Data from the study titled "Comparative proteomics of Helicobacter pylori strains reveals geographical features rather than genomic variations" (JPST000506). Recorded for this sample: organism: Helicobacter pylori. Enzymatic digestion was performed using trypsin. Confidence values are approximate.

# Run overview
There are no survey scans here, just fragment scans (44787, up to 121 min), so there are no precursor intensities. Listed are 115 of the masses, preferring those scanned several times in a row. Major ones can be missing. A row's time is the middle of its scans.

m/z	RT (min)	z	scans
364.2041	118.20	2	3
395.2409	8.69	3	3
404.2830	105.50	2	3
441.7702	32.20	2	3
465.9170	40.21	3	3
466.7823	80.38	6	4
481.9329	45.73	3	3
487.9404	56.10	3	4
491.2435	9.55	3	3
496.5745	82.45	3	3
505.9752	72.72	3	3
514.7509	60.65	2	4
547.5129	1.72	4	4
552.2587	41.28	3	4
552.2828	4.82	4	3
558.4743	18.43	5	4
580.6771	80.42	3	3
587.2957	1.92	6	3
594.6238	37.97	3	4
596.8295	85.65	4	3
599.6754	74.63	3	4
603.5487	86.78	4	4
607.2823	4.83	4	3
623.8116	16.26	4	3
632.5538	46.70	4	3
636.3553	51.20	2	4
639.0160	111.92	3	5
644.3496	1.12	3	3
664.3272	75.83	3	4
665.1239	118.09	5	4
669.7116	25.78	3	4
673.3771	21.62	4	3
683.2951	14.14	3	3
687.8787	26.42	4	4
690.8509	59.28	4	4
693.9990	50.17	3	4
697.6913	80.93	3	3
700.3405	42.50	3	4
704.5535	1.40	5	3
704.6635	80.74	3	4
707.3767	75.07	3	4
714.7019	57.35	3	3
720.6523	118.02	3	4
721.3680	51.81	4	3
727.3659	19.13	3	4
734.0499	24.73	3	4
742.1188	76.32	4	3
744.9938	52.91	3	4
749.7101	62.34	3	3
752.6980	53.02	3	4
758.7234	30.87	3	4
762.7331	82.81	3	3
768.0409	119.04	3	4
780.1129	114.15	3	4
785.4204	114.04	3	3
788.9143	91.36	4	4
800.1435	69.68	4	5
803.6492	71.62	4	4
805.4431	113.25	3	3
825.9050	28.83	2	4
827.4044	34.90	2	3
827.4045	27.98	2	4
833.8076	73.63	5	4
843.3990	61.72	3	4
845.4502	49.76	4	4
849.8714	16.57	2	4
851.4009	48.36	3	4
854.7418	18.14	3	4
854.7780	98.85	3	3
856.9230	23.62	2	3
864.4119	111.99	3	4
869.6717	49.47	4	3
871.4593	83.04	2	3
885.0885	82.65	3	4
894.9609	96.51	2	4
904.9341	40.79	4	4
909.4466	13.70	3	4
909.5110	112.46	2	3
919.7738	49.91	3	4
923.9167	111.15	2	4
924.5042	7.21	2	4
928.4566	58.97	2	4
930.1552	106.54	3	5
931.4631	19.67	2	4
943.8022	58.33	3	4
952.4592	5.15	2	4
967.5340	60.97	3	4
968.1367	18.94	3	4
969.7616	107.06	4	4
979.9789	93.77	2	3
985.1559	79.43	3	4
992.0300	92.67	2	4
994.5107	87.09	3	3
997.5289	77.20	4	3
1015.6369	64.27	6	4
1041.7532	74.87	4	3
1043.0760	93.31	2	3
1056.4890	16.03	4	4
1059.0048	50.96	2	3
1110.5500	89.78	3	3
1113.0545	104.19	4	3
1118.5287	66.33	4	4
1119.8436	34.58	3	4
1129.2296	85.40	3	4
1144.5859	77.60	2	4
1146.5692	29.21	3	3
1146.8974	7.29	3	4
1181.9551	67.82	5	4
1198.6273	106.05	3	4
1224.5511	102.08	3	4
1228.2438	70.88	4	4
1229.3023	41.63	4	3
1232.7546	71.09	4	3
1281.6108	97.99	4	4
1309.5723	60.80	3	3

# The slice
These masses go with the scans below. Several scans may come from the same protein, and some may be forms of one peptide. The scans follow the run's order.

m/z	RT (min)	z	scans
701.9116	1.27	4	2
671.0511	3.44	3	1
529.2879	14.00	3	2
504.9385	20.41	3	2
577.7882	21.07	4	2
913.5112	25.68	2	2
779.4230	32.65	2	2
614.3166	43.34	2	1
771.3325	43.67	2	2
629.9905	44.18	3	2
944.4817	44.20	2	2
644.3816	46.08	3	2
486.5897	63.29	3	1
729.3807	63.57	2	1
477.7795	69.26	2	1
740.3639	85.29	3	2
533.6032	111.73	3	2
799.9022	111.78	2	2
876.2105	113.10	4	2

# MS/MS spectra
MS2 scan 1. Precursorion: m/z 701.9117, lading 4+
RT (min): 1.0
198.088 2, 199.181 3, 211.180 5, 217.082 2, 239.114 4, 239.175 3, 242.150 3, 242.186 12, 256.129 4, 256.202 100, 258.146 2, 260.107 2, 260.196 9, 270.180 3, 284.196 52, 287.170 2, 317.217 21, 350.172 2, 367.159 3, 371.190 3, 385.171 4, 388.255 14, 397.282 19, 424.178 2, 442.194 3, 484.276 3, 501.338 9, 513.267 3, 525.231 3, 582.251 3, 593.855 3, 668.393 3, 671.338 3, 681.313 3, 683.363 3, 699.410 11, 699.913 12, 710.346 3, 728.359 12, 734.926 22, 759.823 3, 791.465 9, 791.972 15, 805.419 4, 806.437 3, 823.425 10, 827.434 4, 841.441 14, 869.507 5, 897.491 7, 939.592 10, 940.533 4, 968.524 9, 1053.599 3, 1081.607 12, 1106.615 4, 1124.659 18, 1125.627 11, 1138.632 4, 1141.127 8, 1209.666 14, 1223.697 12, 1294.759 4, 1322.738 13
Putative IDs:
- [Carbamidomethyl]-ILLKPASEGTGVIAGGSTRPIVELAGIK | 0.40
- something else | 0.60
Source protein: Small ribosomal subunit protein uS5 (rpsE, P66572), if the peptide is right
What each peak is:
217.082  int(SE)
242.150  int(IAG)
242.186  y2-H2O+
256.129  int(PAS)
256.202  a2+
258.146  int(TGV)
260.196  y2+
270.180  int(GVI)
284.196  b2+
317.217  y3+
371.190  int(ELAG)
385.171  int(PASE)
388.255  y4+
397.282  b3+
442.194  int(PASEG)
501.338  y5+
699.410  y14++
699.913  y14++ M+1
734.926  y15++
791.465  y16++
791.972  y16++ M+1
869.507  y18++
939.592  y9+
1106.615  b11-H2O+
1223.697  b12+

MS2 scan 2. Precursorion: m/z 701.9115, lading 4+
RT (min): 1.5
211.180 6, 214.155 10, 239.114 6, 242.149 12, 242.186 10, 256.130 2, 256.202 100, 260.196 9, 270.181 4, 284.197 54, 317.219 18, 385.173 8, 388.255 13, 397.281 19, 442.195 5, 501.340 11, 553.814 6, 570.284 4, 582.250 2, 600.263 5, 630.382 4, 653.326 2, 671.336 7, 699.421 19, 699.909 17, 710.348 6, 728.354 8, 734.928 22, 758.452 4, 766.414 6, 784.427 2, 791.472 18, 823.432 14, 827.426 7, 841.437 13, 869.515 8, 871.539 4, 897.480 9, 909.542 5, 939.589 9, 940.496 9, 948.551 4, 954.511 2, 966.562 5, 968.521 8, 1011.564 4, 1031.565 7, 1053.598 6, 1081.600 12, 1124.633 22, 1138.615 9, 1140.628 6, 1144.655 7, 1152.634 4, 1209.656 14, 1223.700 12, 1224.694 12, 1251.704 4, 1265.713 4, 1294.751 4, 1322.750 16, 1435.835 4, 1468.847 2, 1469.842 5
Putative IDs:
- [Carbamidomethyl]-ILLKPASEGTGVIAGGSTRPIVELAGIK | 0.70
- something else | 0.30
Source protein: Small ribosomal subunit protein uS5 (rpsE, P66572), if the peptide is right
What each peak is:
242.149  int(IAG)
242.186  y2-H2O+
256.130  int(PAS)
256.202  a2+
260.196  y2+
270.181  int(GVI)
284.197  b2+
317.219  y3+
385.173  int(PASE)
388.255  y4+
397.281  b3+
442.195  int(PASEG)
501.340  y5+
553.814  b11-H2O++
630.382  y6+
734.928  y15++
791.472  y16++
869.515  y18++
909.542  b8+
939.589  y9+
948.551  y20++
966.562  b9+
1124.633  b11+
1140.628  y24++
1223.700  b12+
1224.694  b12+ M+1
1468.847  y15+

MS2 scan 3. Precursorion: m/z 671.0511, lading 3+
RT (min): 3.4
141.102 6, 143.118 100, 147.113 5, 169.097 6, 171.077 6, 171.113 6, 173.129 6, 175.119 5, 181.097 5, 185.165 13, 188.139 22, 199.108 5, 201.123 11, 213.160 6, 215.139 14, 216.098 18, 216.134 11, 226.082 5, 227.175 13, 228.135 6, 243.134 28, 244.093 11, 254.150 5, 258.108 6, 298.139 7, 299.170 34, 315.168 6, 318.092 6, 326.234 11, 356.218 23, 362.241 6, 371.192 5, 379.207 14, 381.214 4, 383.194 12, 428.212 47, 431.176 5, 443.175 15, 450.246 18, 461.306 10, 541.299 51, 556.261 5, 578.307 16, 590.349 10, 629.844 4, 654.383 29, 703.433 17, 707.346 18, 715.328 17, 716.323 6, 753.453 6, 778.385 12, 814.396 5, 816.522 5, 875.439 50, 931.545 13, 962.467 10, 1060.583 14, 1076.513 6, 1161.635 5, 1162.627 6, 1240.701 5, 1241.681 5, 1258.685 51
Putative IDs:
- [Carbamidomethyl]-IQEIIVPTEDIIEVSKK | 0.90
Source protein: Transcription termination/antitermination protein NusG (nusG, P55976)
What each peak is:
143.118  a1+
147.113  y1+
171.113  b1+
181.097  int(PT-H2O)
185.165  int(IV-CO)
188.139  int(SK-CO)
199.108  int(PT)
213.160  int(IV)
215.139  int(EI-CO)
216.134  int(SK)
227.175  int(II)
243.134  int(EI)
258.108  int(QE)
299.170  b2+
356.218  int(EII)
362.241  y3+
371.192  int(QEI)
428.212  b3+
443.175  int(PTED)
461.306  y4+
541.299  b4+
556.261  int(PTEDI)
590.349  y5+
629.844  y11++
654.383  b5+
703.433  y6+
753.453  b6+
816.522  y7+
931.545  y8+
1060.583  y9+
1161.635  y10+
1241.681  y11-NH3+
1258.685  y11+

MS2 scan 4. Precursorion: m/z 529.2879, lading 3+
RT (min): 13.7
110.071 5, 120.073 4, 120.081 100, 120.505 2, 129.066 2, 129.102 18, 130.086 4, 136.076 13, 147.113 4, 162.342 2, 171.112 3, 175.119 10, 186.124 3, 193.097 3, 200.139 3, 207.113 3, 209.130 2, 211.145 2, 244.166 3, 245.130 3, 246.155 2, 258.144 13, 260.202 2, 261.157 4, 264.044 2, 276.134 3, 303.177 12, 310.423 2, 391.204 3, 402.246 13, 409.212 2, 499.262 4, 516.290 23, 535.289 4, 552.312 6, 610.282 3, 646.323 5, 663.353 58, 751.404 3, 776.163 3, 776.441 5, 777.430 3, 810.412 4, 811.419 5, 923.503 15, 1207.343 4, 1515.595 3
Putative IDs:
- KATSFQFLFNVGAR | 0.99
Source protein: Outer membrane protein (EGM89_02955, A0AB74KRL0)
What each peak is:
120.081  immonium F
129.066  int(GA)
175.119  y1+
200.139  b2+
246.155  y2+
261.157  int(FL)
276.134  int(FQ)
303.177  y3+
402.246  y4+
499.262  y5-NH3+
516.290  y5+
535.289  b5+
646.323  b6-NH3+
663.353  b6+
776.441  y7+
810.412  b7+
923.503  b8+

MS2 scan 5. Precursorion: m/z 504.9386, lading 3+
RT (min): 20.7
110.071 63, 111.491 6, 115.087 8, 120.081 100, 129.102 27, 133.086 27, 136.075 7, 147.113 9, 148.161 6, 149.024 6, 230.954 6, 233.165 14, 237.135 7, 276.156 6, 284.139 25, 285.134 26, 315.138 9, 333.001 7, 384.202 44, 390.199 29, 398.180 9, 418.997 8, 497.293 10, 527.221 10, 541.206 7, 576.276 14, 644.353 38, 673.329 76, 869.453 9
Putative IDs:
- IFVHFPVPWNEK | 0.99
Source protein: tRNA (guanine-N(7)-)-methyltransferase (trmB, A0AAE7P7W1)
What each peak is:
110.071  immonium H
120.081  immonium F
129.102  y1-H2O+
147.113  y1+
233.165  a2+
237.135  int(VH)
276.156  y2+
284.139  int(PW)
285.134  int(HF)
384.202  int(FVH)
390.199  y3+
398.180  int(PWN)
497.293  b4+
527.221  int(PWNE)
576.276  y4+
644.353  b5+
673.329  y5+
869.453  y7+

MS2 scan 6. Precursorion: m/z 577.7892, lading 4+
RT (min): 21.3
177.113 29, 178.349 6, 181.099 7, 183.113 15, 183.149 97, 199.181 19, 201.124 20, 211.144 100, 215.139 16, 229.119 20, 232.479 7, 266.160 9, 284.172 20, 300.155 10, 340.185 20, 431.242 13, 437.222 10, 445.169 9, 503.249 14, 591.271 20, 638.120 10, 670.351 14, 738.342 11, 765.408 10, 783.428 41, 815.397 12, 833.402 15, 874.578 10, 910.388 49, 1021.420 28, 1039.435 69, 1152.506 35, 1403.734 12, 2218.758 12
Putative IDs:
- LDSKPLEYPLIEGDFC[Carbamidomethyl]FHK | 0.99
Source protein: a variant or close relative of tRNA (guanine-N(7)-)-methyltransferase (trmB, A0AAE7P7W1)
What each peak is:
183.149  int(PL-CO)
201.124  a2+
211.144  int(PL)
229.119  b2+
266.160  y2-H2O+
284.172  y2+
300.155  int(IEG)
340.185  int(PLE)
431.242  y3+
445.169  int(C[Carbamidomethyl]FH)
503.249  int(PLEY)
591.271  y4+
738.342  y5+
765.408  b7-H2O+
783.428  b7+
910.388  y7+
1021.420  y8-H2O+
1039.435  y8+
1152.506  y9+

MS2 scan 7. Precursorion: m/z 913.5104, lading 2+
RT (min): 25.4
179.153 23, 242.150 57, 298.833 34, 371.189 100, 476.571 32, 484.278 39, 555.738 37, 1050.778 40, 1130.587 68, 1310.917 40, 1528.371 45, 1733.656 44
Putative IDs:
- IQEIIVPTEDIIEVSK | 0.90
Source protein: Transcription termination/antitermination protein NusG (nusG, P55976)
What each peak is:
242.150  b2+
371.189  b3+
484.278  b4+
1130.587  y10+

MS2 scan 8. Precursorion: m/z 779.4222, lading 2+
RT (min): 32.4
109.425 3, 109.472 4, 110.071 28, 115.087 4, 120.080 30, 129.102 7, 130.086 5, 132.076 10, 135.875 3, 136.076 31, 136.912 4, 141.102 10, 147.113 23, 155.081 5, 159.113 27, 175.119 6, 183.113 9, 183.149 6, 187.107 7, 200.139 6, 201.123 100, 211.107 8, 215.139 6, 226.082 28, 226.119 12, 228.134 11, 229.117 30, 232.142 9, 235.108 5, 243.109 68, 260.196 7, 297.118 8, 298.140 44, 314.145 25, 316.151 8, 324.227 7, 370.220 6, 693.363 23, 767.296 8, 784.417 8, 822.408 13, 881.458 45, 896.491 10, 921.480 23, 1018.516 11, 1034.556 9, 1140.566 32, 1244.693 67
Putative IDs:
- NQAPILVEIGFGSGR | 0.99
Source protein: tRNA (guanine-N(7)-)-methyltransferase (trmB, A0AAE7P7W1)
What each peak is:
120.080  immonium F
175.119  y1+
226.082  b2-NH3+
232.142  y2+
243.109  b2+
297.118  b3-NH3+
314.145  b3+
324.227  int(PIL)
693.363  y7+
822.408  y8+
921.480  y9+
1034.556  y10+
1244.693  y12+

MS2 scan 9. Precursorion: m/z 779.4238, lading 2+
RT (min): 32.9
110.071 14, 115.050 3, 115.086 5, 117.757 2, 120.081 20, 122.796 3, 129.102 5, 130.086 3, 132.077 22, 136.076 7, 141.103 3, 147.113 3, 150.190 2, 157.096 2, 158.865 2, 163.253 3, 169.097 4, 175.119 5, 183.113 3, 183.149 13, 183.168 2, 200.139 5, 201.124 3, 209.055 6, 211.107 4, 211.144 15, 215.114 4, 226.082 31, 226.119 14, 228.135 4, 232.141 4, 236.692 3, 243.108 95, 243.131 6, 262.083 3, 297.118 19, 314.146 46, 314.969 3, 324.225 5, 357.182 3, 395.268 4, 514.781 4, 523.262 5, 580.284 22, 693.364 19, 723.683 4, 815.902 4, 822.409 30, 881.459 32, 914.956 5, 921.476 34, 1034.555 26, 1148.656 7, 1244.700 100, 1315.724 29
The same precursor as scan 8. Recurring here: that scan's b3+, y1+, y2+, y7+, y8+, y9+, y10+ and y12+.
Putative IDs:
- NQAPILVEIGFGSGR | 0.99
Source protein: tRNA (guanine-N(7)-)-methyltransferase (trmB, A0AAE7P7W1)
What each peak is:
120.081  immonium F
141.103  int(AP-CO)
169.097  int(AP)
175.119  y1+
183.149  int(PI-CO)
211.144  int(PI)
215.114  a2+
226.082  b2-NH3+
232.141  y2+
243.108  b2+
297.118  b3-NH3+
314.146  b3+
324.225  int(PIL)
395.268  int(APIL)
523.262  y5+
580.284  y6+
693.364  y7+
822.409  y8+
921.476  y9+
1034.555  y10+
1244.700  y12+
1315.724  y13+

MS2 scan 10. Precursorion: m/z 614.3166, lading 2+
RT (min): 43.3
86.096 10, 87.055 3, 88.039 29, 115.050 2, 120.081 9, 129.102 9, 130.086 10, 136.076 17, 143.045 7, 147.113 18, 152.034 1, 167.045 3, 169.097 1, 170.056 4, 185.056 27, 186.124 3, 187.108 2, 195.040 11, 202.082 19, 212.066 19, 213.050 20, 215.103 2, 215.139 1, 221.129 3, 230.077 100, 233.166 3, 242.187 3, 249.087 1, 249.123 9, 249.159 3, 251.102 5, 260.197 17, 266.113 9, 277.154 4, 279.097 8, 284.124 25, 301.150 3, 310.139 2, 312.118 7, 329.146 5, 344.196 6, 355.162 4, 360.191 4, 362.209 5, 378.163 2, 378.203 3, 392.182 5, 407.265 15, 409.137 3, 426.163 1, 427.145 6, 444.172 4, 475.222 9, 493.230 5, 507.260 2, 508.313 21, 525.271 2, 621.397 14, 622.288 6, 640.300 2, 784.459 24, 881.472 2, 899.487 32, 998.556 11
Putative IDs:
- DNVDYLTFLK | 0.99
Source protein: Outer membrane protein assembly factor BamD (bamD, O25930)
What each peak is:
86.096  immonium L/I
87.055  immonium N
88.039  a1+
120.081  immonium F
129.102  y1-H2O+
130.086  y1-NH3+
136.076  immonium Y
147.113  y1+
187.108  int(VD-CO)
202.082  a2+
212.066  b2-H2O+
213.050  b2-NH3+
215.103  int(VD)
215.139  int(LT)
221.129  int(TF-CO)
230.077  b2+
242.187  y2-H2O+
249.123  int(TF)
249.159  int(YL-CO)
251.102  int(DY-CO)
260.197  y2+
277.154  int(YL)
279.097  int(DY)
301.150  a3+
312.118  b3-NH3+
329.146  b3+
344.196  int(LTF-H2O)
360.191  int(YLT-H2O)
362.209  int(LTF)
378.163  int(VDY)
378.203  int(YLT)
392.182  int(DYL)
407.265  y3+
426.163  b4-H2O+
427.145  b4-NH3+
444.172  b4+
493.230  int(DYLT)
508.313  y4+
525.271  int(YLTF)
621.397  y5+
784.459  y6+
881.472  y7-H2O+
899.487  y7+
998.556  y8+

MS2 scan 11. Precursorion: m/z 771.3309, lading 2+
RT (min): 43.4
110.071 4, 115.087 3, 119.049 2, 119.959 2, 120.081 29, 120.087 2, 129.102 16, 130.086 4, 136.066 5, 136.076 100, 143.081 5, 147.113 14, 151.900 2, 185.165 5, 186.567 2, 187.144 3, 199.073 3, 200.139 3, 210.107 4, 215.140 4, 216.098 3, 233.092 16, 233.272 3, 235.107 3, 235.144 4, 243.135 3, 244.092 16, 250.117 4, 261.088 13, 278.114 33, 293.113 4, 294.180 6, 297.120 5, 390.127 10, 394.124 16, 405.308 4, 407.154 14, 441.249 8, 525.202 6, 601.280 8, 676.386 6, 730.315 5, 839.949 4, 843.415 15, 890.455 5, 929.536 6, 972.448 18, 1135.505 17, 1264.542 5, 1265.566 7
Putative IDs:
- YNEYELEC[Carbamidomethyl]FFK | 0.90
Source protein: Non-functional type II restriction endonuclease (NCTC13094_00200, A0A377RKB2)
What each peak is:
120.081  immonium F
129.102  y1-H2O+
130.086  y1-NH3+
136.076  immonium Y
147.113  y1+
215.140  int(EL-CO)
216.098  int(NE-CO)
243.135  int(EL)
244.092  int(NE)
250.117  a2+
261.088  b2-NH3+
278.114  b2+
293.113  int(EY)
294.180  y2+
390.127  b3-NH3+
407.154  b3+
441.249  y3+
601.280  y4+
730.315  y5+
843.415  y6+
972.448  y7+
1135.505  y8+
1264.542  y9+

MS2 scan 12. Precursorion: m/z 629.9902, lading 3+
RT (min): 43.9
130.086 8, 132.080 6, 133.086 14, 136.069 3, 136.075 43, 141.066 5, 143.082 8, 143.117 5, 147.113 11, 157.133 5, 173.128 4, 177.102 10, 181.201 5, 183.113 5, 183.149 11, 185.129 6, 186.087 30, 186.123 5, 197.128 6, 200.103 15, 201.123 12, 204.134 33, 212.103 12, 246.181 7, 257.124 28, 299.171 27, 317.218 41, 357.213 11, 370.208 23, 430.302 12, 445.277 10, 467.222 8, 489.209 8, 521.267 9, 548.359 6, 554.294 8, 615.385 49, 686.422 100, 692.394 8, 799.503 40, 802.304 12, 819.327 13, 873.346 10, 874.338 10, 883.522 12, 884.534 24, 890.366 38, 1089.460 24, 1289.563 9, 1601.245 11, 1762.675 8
Putative IDs:
- NPNYNSEAAQIAGQILGK | 0.50
- NPNYNSEAAQLAGQILGK | 0.50
Source protein: Outer membrane protein (EGM89_02955, A0AB74KRL0)
What each peak is under the best match:
130.086  y1-NH3+
136.075  immonium Y
143.082  int(AA)
147.113  y1+
157.133  int(IA-CO)
185.129  int(IA)
186.087  int(GQ)
186.123  y2-H2O+
200.103  int(AQ)
204.134  y2+
212.103  b2+
257.124  int(AGQ)
299.171  int(GQI)
317.218  y3+
370.208  int(QIAG)
430.302  y4+
489.209  b4+
615.385  y6+
686.422  y7+
799.503  y8+
802.304  b7-NH3+
819.327  b7+
890.366  b8+
1089.460  b10+

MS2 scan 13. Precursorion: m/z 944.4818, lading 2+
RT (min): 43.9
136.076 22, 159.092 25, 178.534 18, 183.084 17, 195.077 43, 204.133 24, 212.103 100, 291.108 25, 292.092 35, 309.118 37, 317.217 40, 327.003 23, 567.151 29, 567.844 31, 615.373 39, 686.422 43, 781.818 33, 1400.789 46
Putative IDs:
- NPNYNSEAAQIAGQILGK | 0.45
- NPNYNSEAAQLAGQILGK | 0.45
Source protein: Outer membrane protein (EGM89_02955, A0AB74KRL0)
What each peak is under the best match:
136.076  immonium Y
195.077  b2-NH3+
204.133  y2+
212.103  b2+
309.118  b3-NH3+
317.217  y3+
615.373  y6+
686.422  y7+

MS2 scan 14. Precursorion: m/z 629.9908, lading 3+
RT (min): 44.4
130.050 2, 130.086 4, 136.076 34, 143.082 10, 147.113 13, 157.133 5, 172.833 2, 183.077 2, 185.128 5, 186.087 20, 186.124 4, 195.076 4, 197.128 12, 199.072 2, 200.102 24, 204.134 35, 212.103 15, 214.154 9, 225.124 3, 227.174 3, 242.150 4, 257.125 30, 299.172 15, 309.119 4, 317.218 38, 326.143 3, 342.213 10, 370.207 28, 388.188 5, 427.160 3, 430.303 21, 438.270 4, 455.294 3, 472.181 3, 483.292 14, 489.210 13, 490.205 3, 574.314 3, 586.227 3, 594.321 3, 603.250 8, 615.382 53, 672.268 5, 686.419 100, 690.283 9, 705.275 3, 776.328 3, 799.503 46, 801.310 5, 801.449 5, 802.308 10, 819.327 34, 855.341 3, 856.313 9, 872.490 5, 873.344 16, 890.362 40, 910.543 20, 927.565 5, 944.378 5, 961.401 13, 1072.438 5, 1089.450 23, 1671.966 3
Putative IDs:
- NPNYNSEAAQIAGQILGK | 0.50
- NPNYNSEAAQLAGQILGK | 0.50
Source protein: Outer membrane protein (EGM89_02955, A0AB74KRL0)
What each peak is under the best match:
130.086  y1-NH3+
136.076  immonium Y
143.082  int(AA)
147.113  y1+
157.133  int(IA-CO)
185.128  int(IA)
186.087  int(GQ)
186.124  y2-H2O+
195.076  b2-NH3+
200.102  int(AQ)
204.134  y2+
212.103  b2+
214.154  int(QI-CO)
227.174  int(IL)
242.150  int(QI)
257.125  int(AGQ)
299.172  int(GQI)
309.119  b3-NH3+
317.218  y3+
326.143  b3+
370.207  int(QIAG)
430.303  y4+
472.181  b4-NH3+
489.210  b4+
586.227  b5-NH3+
603.250  b5+
615.382  y6+
672.268  b6-H2O+
686.419  y7+
690.283  b6+
799.503  y8+
801.310  b7-H2O+
802.308  b7-NH3+
819.327  b7+
873.344  b8-NH3+
890.362  b8+
910.543  y9-NH3+
927.565  y9+
944.378  b9-NH3+
961.401  b9+
1072.438  b10-NH3+
1089.450  b10+

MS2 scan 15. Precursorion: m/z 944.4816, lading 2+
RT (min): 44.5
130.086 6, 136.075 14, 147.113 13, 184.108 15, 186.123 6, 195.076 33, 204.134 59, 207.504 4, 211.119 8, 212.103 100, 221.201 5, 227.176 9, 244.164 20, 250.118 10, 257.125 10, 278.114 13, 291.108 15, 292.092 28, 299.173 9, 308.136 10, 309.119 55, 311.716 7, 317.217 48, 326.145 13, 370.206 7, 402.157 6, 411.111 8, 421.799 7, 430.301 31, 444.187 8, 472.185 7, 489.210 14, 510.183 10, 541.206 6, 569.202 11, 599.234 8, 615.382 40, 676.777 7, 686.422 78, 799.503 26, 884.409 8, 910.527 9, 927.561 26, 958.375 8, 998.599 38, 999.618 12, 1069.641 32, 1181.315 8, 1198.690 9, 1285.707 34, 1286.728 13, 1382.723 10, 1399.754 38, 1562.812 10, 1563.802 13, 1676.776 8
Putative IDs:
- NPNYNSEAAQIAGQILGK | 0.50
- NPNYNSEAAQLAGQILGK | 0.50
Source protein: Outer membrane protein (EGM89_02955, A0AB74KRL0)
What each peak is under the best match:
130.086  y1-NH3+
136.075  immonium Y
147.113  y1+
184.108  a2+
186.123  y2-H2O+
195.076  b2-NH3+
204.134  y2+
212.103  b2+
227.176  int(IL)
250.118  int(NY-CO)
257.125  int(AGQ)
278.114  int(NY)
299.173  int(GQI)
308.136  b3-H2O+
309.119  b3-NH3+
317.217  y3+
326.145  b3+
370.206  int(QIAG)
430.301  y4+
472.185  b4-NH3+
489.210  b4+
615.382  y6+
686.422  y7+
799.503  y8+
910.527  y9-NH3+
927.561  y9+
998.599  y10+
1069.641  y11+
1198.690  y12+
1285.707  y13+
1382.723  y14-NH3+
1399.754  y14+
1562.812  y15+

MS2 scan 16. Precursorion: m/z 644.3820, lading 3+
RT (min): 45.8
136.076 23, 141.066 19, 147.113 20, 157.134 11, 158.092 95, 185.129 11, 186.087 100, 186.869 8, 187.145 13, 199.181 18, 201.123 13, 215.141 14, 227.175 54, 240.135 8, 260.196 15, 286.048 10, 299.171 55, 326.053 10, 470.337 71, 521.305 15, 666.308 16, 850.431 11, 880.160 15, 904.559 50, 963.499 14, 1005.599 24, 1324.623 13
Putative IDs:
- NAIATLGTALTPSHLPLLK | 0.90
Source protein: DNA primase (dnaG, A0A2T6SJE2)
What each peak is:
147.113  y1+
157.134  int(AI-CO)
158.092  a2+
185.129  int(AI)
186.087  b2+
187.145  y3++
199.181  int(LL-CO)
215.141  int(TL)
227.175  int(LL)
260.196  y2+
299.171  b3+
470.337  y4+
904.559  y8+
1005.599  y9+

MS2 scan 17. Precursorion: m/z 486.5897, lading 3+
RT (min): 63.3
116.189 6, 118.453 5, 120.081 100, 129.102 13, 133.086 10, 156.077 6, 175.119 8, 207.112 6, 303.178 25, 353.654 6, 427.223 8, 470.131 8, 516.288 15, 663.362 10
Relative to scan 4, the neutral mass is about 128.09 Da lighter. The peaks in common include that scan's y1+, y3+ and y5+.
Putative IDs:
- ATSFQFLFNVGAR | 0.90
Source protein: Outer membrane protein (EGM89_02955, A0AB74KRL0)
What each peak is:
120.081  immonium F
175.119  y1+
303.178  y3+
516.288  y5+
663.362  y6+

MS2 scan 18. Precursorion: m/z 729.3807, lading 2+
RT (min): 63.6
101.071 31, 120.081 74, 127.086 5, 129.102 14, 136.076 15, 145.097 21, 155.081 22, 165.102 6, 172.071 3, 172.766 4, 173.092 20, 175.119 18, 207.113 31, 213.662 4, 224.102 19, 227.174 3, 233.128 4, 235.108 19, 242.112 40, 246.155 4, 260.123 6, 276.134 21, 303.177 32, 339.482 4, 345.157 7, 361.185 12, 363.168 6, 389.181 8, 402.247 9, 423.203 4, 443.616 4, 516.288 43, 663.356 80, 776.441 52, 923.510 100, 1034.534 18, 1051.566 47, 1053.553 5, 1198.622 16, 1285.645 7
Same neutral mass as scan 17, in a different charge state and at about the same time. Shared peaks include scan 17's y1+, y3+, y5+ and y6+.
Putative IDs:
- ATSFQFLFNVGAR | 0.99
Source protein: Outer membrane protein (EGM89_02955, A0AB74KRL0)
What each peak is:
101.071  immonium Q
120.081  immonium F
145.097  a2+
155.081  b2-H2O+
173.092  b2+
175.119  y1+
207.113  int(SF-CO)
235.108  int(SF)
242.112  b3-H2O+
246.155  y2+
260.123  b3+
276.134  int(FQ)
303.177  y3+
345.157  int(SFQ-H2O)
361.185  int(FNV)
363.168  int(SFQ)
389.181  b4-H2O+
402.247  y4+
423.203  int(FQF)
516.288  y5+
663.356  y6+
776.441  y7+
923.510  y8+
1034.534  y9-NH3+
1051.566  y9+

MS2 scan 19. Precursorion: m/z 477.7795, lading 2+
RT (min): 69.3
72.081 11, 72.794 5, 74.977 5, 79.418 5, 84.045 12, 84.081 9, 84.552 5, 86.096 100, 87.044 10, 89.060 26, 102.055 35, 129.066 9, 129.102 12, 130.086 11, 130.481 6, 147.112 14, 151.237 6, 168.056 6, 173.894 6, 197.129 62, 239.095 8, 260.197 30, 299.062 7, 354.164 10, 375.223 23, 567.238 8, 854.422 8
Putative IDs:
- [Gln->pyro-Glu]-QIELLDLK | 0.70
- something else | 0.30
Source protein: tRNA (guanine-N(7)-)-methyltransferase (trmB, A0AAE7P7W1), if the peptide is right
What each peak is:
84.045  a1+
84.081  immonium K-NH3
86.096  immonium L/I
102.055  immonium E
129.102  y1-H2O+
130.086  y1-NH3+
147.112  y1+
197.129  a2+
260.197  y2+
354.164  b3+
375.223  y3+

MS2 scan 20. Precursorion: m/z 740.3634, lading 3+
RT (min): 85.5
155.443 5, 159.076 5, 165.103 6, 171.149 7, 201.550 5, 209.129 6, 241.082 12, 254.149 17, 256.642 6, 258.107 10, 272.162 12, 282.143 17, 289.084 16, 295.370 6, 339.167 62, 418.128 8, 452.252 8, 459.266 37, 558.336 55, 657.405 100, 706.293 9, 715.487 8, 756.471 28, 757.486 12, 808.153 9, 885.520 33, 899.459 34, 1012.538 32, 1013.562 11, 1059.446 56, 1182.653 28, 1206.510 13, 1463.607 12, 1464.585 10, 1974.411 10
Putative IDs:
- [Formyl]-MEEINREEFQEVVVNIGR | 0.85
- something else | 0.15
Source protein: Small ribosomal subunit protein uS5 (rpsE, P66572)
What each peak is:
258.107  int(QE)
289.084  b2+
418.128  b3+
459.266  y4+
558.336  y5+
657.405  y6+
756.471  y7+
885.520  y8+
1013.562  y9+
1059.446  b8+
1206.510  b9+
1463.607  b11+

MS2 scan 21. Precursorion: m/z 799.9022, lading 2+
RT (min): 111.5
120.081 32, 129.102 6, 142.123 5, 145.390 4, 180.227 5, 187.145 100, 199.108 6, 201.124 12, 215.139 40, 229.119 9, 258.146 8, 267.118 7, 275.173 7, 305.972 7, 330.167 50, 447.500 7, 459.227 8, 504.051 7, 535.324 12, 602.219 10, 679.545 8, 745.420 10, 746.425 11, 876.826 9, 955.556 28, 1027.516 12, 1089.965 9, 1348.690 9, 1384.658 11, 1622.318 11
Putative IDs:
- TLDLETFEDFIQK | 0.90
Source protein: tRNA (guanine-N(7)-)-methyltransferase (trmB, A0AAE7P7W1)
What each peak is:
120.081  immonium F
129.102  y1-H2O+
187.145  a2+
201.124  int(LD-CO)
215.139  b2+
229.119  int(LD)
258.146  y2-NH3+
275.173  y2+
330.167  b3+
535.324  y4+
1027.516  y8+
1384.658  y11+

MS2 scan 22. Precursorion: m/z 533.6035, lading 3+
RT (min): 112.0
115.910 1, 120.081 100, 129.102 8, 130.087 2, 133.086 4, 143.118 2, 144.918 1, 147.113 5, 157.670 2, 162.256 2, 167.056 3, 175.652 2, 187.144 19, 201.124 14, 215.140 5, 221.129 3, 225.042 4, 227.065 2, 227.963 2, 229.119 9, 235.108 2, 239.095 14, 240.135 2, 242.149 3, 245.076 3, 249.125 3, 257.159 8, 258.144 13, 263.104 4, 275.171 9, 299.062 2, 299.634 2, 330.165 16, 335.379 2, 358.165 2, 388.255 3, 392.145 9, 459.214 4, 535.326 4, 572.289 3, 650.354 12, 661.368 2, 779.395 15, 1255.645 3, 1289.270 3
The same neutral mass as scan 21, in a different charge state and at about the same time. The peaks in common include that scan's b2+, b3+, y2+ and y4+.
Putative IDs:
- TLDLETFEDFIQK | 0.99
Source protein: tRNA (guanine-N(7)-)-methyltransferase (trmB, A0AAE7P7W1)
What each peak is:
120.081  immonium F
129.102  y1-H2O+
130.087  y1-NH3+
147.113  y1+
187.144  a2+
201.124  int(LD-CO)
215.140  b2+
221.129  int(TF-CO)
227.065  int(ED-H2O)
229.119  int(LD)
235.108  int(DF-CO)
242.149  int(IQ)
245.076  int(ED)
249.125  int(TF)
257.159  y2-H2O+
258.144  y2-NH3+
263.104  int(DF)
275.171  y2+
330.165  b3+
388.255  y3+
392.145  int(FED)
535.326  y4+
572.289  b5+
650.354  y5+
779.395  y6+

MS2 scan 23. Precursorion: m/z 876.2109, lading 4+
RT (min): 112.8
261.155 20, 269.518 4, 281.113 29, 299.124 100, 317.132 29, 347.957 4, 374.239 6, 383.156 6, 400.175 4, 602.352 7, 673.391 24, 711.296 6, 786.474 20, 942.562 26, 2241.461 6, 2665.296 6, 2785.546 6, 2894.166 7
Putative IDs: not identified

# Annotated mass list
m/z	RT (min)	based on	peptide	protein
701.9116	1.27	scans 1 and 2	[Carbamidomethyl]-ILLKPASEGTGVIAGGSTRPIVELAGIK (uncertain)	rpsE, if the peptide is right
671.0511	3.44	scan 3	[Carbamidomethyl]-IQEIIVPTEDIIEVSKK	nusG
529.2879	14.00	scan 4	KATSFQFLFNVGAR	Outer membrane protein (A0AB74KRL0)
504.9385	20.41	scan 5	IFVHFPVPWNEK	trmB
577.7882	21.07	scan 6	LDSKPLEYPLIEGDFC[Carbamidomethyl]FHK	a variant or close relative of trmB
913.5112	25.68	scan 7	IQEIIVPTEDIIEVSK	nusG
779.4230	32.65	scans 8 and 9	NQAPILVEIGFGSGR	trmB
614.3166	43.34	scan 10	DNVDYLTFLK	bamD
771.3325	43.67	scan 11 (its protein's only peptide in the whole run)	YNEYELEC[Carbamidomethyl]FFK	Non-functional type II restriction endonuclease (A0A377RKB2) (rests on one peptide)
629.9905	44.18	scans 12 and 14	NPNYNSEAAQIAGQILGK (I or L uncertain)	Outer membrane protein (A0AB74KRL0)
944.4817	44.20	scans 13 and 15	NPNYNSEAAQIAGQILGK (I or L uncertain)	Outer membrane protein (A0AB74KRL0)
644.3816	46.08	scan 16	NAIATLGTALTPSHLPLLK	dnaG
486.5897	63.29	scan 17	ATSFQFLFNVGAR	Outer membrane protein (A0AB74KRL0)
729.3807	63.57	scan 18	ATSFQFLFNVGAR	Outer membrane protein (A0AB74KRL0)
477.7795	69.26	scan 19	[Gln->pyro-Glu]-QIELLDLK (uncertain)	trmB, if the peptide is right
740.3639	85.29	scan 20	[Formyl]-MEEINREEFQEVVVNIGR	rpsE
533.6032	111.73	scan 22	TLDLETFEDFIQK	trmB
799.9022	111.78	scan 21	TLDLETFEDFIQK	trmB
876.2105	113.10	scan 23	unknown	-

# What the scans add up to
- Scans 3 and 7: 2 peptides of Transcription termination/antitermination protein NusG (nusG, P55976). These scans cover residues 34-50 of its 176 residues.
- Scans 4, 12, 13, 14, 15, 17 and 18: 3 peptides of Outer membrane protein (EGM89_02955, A0AB74KRL0). These scans cover residues 92-109 and 182-195 of its 242 residues.
- Scans 5, 6, 8, 9, 21 and 22: 4 peptides of tRNA (guanine-N(7)-)-methyltransferase (trmB, A0AAE7P7W1) or of its close relatives. Scan 19 may belong here too.